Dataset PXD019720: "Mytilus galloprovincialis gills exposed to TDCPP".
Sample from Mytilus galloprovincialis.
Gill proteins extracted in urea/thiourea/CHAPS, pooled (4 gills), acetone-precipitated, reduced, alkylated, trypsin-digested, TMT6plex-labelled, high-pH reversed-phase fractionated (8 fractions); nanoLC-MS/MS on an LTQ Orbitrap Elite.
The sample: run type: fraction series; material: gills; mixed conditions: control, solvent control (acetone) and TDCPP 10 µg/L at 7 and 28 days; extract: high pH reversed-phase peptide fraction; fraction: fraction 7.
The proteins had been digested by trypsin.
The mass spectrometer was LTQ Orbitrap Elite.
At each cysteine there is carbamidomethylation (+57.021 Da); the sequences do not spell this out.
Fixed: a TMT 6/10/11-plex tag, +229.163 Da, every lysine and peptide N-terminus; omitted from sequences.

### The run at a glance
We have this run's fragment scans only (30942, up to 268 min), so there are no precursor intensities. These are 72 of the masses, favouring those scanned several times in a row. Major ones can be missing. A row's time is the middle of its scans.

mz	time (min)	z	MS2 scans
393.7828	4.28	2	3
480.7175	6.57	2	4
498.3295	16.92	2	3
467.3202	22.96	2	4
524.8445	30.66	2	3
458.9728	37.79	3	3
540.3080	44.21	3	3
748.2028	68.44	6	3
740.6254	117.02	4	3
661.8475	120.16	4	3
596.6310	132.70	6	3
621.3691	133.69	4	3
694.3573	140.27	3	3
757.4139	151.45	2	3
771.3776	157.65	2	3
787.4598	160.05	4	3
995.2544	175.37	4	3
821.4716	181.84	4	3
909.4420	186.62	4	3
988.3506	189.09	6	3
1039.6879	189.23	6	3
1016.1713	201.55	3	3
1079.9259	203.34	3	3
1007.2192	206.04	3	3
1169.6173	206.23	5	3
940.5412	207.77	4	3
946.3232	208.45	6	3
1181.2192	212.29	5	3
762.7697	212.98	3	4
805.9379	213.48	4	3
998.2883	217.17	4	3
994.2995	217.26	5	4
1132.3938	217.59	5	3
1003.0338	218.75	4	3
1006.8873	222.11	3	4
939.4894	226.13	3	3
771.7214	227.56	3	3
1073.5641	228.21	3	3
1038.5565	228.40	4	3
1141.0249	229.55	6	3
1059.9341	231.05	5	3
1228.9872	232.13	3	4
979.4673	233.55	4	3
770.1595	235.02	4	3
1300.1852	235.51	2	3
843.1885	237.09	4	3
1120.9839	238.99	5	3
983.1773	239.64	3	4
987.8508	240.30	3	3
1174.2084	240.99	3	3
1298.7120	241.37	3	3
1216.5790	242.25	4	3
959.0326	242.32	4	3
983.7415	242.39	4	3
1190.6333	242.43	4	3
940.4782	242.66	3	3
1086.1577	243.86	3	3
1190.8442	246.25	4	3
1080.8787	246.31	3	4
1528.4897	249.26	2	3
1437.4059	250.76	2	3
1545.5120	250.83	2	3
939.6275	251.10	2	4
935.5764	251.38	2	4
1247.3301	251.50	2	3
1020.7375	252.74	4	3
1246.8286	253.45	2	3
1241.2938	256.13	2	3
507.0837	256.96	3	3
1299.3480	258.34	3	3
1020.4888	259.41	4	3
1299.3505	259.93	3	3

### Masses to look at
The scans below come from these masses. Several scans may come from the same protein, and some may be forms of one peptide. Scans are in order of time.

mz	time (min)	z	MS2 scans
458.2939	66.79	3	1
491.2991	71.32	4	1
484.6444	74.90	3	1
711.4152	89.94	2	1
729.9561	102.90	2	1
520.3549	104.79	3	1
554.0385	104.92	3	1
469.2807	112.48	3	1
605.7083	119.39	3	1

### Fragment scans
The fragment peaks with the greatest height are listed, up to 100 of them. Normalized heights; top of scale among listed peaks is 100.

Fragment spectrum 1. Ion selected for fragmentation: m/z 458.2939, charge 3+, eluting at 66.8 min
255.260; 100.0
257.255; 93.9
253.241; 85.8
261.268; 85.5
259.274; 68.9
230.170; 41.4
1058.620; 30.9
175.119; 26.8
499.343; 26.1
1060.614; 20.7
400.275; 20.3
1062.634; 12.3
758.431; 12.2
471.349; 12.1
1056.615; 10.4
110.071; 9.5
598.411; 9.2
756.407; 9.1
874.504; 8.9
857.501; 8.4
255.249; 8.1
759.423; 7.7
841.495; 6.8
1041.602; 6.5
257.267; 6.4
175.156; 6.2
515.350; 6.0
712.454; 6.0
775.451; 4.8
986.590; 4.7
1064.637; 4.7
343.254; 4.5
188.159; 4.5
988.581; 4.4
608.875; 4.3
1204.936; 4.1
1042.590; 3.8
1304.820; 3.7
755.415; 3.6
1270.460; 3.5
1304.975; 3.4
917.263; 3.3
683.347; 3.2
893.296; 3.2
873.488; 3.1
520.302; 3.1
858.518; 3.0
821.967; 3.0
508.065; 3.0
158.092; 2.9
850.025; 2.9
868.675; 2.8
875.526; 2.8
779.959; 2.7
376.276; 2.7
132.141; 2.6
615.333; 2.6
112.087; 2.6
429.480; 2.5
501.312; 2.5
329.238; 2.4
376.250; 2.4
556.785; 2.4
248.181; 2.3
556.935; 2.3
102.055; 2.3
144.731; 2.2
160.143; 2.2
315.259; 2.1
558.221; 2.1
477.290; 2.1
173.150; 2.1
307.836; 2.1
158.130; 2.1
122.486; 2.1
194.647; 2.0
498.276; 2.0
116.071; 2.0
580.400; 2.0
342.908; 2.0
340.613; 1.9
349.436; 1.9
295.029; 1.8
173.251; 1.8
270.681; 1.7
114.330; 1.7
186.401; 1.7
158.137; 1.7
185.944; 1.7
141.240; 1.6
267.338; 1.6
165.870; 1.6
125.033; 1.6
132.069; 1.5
Proposed sequence: LGVVNEKR
Confidence: firm
Peak assignments:
102.055 → E immonium
112.087 → R-NH3 immonium
158.092 → y1-NH3
175.119 → y1
230.170 → cleaved tag
315.259 → a1
343.254 → b1
400.275 → b2
471.349 → a3
499.343 → b3
515.350 → y2-NH3
580.400 → b4-H2O
598.411 → b4
712.454 → b5
758.431 → y4-NH3
841.495 → b6
857.501 → y5-NH3

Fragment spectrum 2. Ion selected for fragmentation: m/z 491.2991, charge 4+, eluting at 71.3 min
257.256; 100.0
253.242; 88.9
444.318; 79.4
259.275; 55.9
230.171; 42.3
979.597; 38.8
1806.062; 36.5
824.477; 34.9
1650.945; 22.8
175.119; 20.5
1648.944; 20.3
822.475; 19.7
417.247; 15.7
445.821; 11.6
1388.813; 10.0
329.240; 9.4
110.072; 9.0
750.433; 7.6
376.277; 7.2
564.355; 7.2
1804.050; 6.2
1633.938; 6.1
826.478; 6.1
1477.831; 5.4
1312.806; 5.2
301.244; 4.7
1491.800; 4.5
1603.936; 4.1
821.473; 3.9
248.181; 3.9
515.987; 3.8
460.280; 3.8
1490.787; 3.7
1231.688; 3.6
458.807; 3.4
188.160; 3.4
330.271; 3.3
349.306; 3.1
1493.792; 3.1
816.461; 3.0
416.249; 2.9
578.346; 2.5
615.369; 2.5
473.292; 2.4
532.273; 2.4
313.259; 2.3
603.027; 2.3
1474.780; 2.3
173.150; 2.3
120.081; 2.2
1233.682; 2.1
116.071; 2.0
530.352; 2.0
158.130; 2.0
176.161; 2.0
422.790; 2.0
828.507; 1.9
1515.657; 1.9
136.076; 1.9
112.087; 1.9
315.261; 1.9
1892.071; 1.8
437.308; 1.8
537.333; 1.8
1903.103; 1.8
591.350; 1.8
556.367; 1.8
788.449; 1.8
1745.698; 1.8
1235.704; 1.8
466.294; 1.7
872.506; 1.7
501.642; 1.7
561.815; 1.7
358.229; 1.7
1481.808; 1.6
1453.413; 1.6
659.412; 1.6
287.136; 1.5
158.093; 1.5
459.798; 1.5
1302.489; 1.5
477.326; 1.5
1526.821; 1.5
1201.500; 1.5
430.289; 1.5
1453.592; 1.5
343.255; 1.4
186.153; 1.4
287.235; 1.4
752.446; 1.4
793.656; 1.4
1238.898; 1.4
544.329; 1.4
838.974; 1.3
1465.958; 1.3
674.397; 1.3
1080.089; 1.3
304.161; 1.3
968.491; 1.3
Proposed sequence: VMNKAAKDIER
Confidence: good
Peak assignments:
112.087 → R-NH3 immonium
158.093 → y1-NH3
175.119 → y1
230.171 → cleaved tag
287.136 → y2-NH3
301.244 → a1
304.161 → y2
329.240 → b1
417.247 → y3
460.280 → b2
466.294 → b4^2
501.642 → y9^3
515.987 → b8^3
532.273 → y4
537.333 → b6^2
872.506 → y5-NH3
1633.938 → y10

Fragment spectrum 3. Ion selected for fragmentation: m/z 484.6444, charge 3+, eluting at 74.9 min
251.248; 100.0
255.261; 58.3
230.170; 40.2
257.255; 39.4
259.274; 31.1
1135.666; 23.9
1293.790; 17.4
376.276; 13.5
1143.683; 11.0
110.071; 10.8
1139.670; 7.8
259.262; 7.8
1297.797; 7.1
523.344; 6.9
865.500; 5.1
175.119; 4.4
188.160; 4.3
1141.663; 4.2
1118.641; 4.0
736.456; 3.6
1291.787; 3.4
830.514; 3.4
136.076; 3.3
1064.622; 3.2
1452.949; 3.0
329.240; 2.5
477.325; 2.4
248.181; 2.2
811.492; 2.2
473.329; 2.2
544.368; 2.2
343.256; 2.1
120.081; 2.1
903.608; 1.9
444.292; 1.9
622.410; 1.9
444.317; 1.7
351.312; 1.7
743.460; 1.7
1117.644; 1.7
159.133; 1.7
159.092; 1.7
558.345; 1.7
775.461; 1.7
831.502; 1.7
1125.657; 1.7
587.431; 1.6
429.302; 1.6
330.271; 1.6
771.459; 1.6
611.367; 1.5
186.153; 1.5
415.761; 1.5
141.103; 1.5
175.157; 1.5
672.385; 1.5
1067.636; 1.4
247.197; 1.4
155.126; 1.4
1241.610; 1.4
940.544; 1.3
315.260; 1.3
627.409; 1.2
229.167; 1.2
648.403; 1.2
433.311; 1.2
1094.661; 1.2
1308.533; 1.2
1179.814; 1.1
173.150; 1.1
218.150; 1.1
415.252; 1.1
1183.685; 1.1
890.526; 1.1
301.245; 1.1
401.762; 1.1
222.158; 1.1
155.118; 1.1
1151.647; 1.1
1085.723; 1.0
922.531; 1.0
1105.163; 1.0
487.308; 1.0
Proposed sequence: KEGGVFK
Confidence: good
Peak assignments:
120.081 → F immonium
230.170 → cleaved tag
376.276 → y1
415.761 → b4^2
523.344 → y2
587.431 → b1
622.410 → y3
736.456 → y5
830.514 → b4
865.500 → y6

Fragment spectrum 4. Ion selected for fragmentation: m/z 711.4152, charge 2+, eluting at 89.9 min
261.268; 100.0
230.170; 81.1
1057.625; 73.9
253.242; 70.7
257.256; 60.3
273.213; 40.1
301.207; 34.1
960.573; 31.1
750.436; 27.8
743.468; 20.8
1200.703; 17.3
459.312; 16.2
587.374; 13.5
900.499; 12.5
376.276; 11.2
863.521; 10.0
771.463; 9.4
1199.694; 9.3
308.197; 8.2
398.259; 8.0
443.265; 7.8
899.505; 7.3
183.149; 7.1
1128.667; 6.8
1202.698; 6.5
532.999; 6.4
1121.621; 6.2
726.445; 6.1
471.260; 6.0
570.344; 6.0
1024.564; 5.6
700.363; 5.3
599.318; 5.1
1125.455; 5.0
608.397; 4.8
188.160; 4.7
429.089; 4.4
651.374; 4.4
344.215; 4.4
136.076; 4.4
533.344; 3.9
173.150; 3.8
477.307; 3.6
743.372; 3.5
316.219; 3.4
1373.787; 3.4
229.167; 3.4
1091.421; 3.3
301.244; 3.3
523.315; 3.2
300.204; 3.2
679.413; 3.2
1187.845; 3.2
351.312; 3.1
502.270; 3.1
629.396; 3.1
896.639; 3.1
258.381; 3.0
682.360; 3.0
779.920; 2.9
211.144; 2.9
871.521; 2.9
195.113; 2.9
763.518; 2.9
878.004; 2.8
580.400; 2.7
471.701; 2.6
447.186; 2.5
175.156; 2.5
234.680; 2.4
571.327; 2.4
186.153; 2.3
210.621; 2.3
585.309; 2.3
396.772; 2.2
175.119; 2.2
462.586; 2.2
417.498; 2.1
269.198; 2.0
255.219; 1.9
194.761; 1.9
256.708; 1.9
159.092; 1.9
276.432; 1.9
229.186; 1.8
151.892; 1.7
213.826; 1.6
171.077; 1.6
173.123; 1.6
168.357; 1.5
Proposed sequence: APPLYQM[+15.9949]K
Confidence: firm
Peak assignments:
136.076 → Y immonium
230.170 → cleaved tag
273.213 → a1
301.207 → b1
376.276 → y1
398.259 → b2
459.312 → y2-CH4SO
477.307 → b3-H2O
523.315 → y2
580.400 → a4
587.374 → y3-CH4SO
608.397 → b4
651.374 → y3
679.413 → prec-CH4SO^2
743.468 → a5
750.436 → y4-CH4SO
771.463 → b5
863.521 → y5-CH4SO
871.521 → a6
899.505 → b6
960.573 → y6-CH4SO
1024.564 → y6
1057.625 → y7-CH4SO
1121.621 → y7

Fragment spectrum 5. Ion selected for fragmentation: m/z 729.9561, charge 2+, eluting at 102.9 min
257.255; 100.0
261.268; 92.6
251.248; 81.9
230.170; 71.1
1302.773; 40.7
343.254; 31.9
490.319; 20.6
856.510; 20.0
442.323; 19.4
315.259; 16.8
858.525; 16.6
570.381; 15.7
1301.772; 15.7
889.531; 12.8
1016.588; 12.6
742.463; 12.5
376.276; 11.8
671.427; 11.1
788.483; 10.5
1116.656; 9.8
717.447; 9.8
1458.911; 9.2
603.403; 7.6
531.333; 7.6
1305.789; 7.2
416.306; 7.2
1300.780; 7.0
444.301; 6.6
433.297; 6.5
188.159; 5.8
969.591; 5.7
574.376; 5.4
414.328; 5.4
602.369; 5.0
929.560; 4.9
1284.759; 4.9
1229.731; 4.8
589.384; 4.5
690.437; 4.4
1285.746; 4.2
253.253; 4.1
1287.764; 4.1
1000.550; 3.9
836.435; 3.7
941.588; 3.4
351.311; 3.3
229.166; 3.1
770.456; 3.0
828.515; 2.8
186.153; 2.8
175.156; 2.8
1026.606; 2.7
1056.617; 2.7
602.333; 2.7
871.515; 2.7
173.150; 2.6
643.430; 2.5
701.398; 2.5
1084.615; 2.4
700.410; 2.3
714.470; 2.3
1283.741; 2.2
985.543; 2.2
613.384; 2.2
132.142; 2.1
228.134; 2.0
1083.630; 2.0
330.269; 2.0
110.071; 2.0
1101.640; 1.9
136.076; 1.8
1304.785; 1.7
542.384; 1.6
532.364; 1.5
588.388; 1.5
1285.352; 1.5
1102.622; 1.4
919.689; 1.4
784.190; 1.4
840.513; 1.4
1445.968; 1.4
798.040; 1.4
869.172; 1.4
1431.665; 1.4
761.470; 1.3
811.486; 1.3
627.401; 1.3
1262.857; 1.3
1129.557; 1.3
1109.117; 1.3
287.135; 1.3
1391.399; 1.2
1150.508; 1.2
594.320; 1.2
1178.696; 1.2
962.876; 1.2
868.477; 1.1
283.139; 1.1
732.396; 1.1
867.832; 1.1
Proposed sequence: LVQTANIGGK
Confidence: firm
Peak assignments:
228.134 → int IGG
230.170 → cleaved tag
287.135 → int TAN
315.259 → a1
343.254 → b1
376.276 → y1
414.328 → a2
433.297 → y2
442.323 → b2
490.319 → y3
542.384 → a3
570.381 → b3
603.403 → y4
643.430 → a4
671.427 → b4
714.470 → a5
717.447 → y5
742.463 → b5
788.483 → y6
828.515 → a6
856.510 → b6
871.515 → y7-H2O
889.531 → y7
969.591 → b7
1026.606 → b8
1083.630 → b9
1116.656 → y9
1458.911 → prec

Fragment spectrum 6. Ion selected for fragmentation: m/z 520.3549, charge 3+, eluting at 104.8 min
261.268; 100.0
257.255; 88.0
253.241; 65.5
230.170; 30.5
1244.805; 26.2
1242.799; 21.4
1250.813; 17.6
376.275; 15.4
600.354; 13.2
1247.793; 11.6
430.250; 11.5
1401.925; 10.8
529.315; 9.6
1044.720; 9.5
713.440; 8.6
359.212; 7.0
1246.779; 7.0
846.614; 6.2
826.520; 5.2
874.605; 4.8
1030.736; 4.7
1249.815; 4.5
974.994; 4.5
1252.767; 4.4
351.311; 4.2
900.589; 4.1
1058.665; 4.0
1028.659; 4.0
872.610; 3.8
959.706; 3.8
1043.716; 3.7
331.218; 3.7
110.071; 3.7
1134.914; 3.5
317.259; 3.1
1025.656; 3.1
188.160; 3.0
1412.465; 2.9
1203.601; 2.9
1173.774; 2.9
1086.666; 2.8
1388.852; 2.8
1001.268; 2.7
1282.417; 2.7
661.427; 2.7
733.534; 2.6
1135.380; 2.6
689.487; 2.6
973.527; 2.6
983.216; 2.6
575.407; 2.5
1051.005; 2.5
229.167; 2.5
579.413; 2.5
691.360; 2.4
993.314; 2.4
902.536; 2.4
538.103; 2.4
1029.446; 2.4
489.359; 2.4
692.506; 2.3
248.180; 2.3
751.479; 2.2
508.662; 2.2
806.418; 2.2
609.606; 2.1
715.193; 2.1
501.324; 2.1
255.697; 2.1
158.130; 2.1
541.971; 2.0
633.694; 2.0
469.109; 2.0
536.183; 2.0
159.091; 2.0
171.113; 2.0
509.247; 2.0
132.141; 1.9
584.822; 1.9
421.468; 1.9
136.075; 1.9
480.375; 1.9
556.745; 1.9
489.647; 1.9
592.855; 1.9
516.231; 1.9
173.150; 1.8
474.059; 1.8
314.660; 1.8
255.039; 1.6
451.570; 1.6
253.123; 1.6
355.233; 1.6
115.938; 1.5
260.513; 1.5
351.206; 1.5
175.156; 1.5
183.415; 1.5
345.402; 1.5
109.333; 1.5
Proposed sequence: EAVALLKK
Confidence: good
Peak assignments:
230.170 → cleaved tag
331.218 → a1
359.212 → b1
376.275 → y1
430.250 → b2
501.324 → a3
529.315 → b3
600.354 → b4
713.440 → b5
733.534 → y2
826.520 → b6
846.614 → y3
959.706 → y4
1030.736 → y5

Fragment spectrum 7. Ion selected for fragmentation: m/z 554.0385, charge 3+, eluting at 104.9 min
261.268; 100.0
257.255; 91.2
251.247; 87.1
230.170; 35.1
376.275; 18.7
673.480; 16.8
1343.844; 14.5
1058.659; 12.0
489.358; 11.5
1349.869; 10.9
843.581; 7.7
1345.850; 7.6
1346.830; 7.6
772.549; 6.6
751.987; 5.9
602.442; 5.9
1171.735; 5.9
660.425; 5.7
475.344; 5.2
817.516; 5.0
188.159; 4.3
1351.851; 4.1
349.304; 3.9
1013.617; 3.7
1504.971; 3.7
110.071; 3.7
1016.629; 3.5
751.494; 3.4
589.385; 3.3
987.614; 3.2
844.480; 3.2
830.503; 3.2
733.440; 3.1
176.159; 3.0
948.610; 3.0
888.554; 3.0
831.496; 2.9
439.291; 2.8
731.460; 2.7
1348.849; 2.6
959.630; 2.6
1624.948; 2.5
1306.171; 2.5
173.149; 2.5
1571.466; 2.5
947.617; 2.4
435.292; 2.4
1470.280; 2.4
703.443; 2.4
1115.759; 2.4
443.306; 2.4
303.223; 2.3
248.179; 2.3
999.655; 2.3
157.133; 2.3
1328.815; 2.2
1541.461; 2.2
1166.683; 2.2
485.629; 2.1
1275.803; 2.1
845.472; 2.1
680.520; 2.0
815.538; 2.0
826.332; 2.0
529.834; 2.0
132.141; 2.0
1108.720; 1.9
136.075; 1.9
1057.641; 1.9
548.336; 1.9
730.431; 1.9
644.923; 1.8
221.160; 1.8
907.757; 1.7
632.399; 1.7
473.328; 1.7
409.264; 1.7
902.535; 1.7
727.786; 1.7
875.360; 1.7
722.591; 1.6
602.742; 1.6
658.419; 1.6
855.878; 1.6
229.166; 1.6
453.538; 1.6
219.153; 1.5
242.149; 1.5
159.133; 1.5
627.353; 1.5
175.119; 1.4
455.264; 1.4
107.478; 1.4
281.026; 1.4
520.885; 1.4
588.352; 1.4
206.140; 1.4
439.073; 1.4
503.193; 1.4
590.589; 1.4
Proposed sequence: TKEAVALLK
Confidence: firm
Peak assignments:
230.170 → cleaved tag
303.223 → a1
376.275 → y1
409.264 → b3^2
489.358 → y2
529.834 → b6^2
602.442 → y3
673.480 → y4
772.549 → y5
817.516 → b3
843.581 → y6
888.554 → b4
959.630 → a5
987.614 → b5
1058.659 → b6
1171.735 → b7

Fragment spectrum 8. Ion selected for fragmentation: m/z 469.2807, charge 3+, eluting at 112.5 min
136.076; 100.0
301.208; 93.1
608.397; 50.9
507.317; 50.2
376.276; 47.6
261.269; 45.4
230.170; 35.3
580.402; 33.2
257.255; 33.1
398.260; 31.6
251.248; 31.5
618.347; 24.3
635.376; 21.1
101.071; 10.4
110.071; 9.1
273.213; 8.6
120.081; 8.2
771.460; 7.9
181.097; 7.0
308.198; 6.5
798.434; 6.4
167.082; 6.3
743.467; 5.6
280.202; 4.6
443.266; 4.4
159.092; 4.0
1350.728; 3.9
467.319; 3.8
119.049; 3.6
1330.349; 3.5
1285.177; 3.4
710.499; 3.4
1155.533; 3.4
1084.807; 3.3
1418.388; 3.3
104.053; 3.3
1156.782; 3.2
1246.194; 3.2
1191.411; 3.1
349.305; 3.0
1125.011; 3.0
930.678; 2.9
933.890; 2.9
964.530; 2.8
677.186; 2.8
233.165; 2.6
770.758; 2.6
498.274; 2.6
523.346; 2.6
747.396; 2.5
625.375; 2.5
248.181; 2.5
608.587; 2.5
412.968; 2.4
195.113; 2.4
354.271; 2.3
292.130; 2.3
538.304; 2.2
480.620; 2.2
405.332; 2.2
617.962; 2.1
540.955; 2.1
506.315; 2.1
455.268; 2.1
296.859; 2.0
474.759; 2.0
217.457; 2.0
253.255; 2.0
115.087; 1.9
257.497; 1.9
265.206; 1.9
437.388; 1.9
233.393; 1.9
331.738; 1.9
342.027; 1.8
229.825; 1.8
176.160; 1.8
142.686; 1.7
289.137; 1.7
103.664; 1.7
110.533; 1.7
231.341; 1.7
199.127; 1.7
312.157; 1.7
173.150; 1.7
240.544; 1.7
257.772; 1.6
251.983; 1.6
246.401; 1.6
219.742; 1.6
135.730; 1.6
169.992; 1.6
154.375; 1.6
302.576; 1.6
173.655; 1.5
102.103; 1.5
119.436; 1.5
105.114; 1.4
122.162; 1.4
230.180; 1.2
Relative to scan 4, this peptide measures about 16.00 Da lighter. The peaks in common include scan 4's b1, b2, b4, b5 and y1. Moved by the same mass: scan 4's y2 to 507.317, y3 to 635.376.
Proposed sequence: APPLYQMK
Confidence: firm
Peak assignments:
101.071 → Q immonium
104.053 → M immonium
136.076 → Y immonium
195.113 → int PP
230.170 → cleaved tag
273.213 → a1
292.130 → int YQ
301.208 → b1
308.198 → int PPL
376.276 → y1
398.260 → b2
467.319 → a3
507.317 → y2
580.402 → a4
608.397 → b4
618.347 → y3-NH3
635.376 → y3
743.467 → a5
771.460 → b5
798.434 → y4

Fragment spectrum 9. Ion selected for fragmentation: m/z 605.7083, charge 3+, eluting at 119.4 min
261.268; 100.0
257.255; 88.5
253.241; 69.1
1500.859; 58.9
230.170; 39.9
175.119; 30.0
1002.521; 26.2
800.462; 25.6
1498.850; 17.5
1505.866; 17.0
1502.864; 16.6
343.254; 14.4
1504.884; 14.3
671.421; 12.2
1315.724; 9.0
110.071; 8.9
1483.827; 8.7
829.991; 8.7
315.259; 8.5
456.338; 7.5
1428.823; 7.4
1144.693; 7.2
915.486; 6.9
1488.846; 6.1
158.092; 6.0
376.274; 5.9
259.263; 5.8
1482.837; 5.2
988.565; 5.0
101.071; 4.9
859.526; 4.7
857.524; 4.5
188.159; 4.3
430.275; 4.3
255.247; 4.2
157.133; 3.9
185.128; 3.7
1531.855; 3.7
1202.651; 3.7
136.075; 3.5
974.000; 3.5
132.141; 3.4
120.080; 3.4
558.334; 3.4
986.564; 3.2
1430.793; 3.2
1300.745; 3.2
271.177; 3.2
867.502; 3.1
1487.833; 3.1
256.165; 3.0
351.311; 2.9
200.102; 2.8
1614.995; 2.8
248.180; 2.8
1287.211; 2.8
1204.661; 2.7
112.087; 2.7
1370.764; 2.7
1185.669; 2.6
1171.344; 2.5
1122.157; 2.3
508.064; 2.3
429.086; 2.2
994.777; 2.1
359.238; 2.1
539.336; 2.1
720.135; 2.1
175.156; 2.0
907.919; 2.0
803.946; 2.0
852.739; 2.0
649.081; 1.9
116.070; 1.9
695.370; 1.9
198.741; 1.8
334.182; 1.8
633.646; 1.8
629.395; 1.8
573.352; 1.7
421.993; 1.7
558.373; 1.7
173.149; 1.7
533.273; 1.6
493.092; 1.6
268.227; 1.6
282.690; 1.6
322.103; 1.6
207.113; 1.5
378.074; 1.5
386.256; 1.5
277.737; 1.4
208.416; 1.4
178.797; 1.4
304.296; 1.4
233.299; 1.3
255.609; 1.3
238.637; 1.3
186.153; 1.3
Proposed sequence: LLKSDEIQAAIR
Confidence: firm
Peak assignments:
101.071 → Q immonium
112.087 → R-NH3 immonium
158.092 → y1-NH3
175.119 → y1
230.170 → cleaved tag
271.177 → y2-NH3
315.259 → a1
343.254 → b1
359.238 → y3
430.275 → y4
456.338 → b2
558.334 → y5
629.395 → b7^2
671.421 → y6
800.462 → y7
915.486 → y8
1002.521 → y9
1144.693 → b6

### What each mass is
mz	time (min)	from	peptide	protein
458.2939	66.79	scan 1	LGVVNEKR	Large subunit ribosomal protein L4e (A0A8B6BT14)
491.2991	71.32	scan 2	VMNKAAKDIER	Large subunit ribosomal protein L4e (A0A8B6BT14)
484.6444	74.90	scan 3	KEGGVFK	DNA-dependent protein kinase catalytic subunit (A0A8B6EEW0)
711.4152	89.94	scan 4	APPLYQM[+15.9949]K	60S ribosomal protein L18a (A0A8B6F3Z0)
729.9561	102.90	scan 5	LVQTANIGGK	Aconitate hydratase (A0A8B6GTU2)
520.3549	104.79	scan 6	EAVALLKK	Large subunit ribosomal protein L4e (A0A8B6BT14)
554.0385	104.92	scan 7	TKEAVALLK	Large subunit ribosomal protein L4e (A0A8B6BT14)
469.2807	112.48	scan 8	APPLYQMK	60S ribosomal protein L18a (A0A8B6F3Z0)
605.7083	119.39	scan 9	LLKSDEIQAAIR	Large subunit ribosomal protein L4e (A0A8B6BT14)

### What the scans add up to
- Scans 1, 2, 6, 7 and 9: 5 peptides of Large subunit ribosomal protein L4e (MGAL_10B017633, A0A8B6BT14). These scans cover residues 532-541, 660-671, 703-713 and 720-727 of its 769 residues.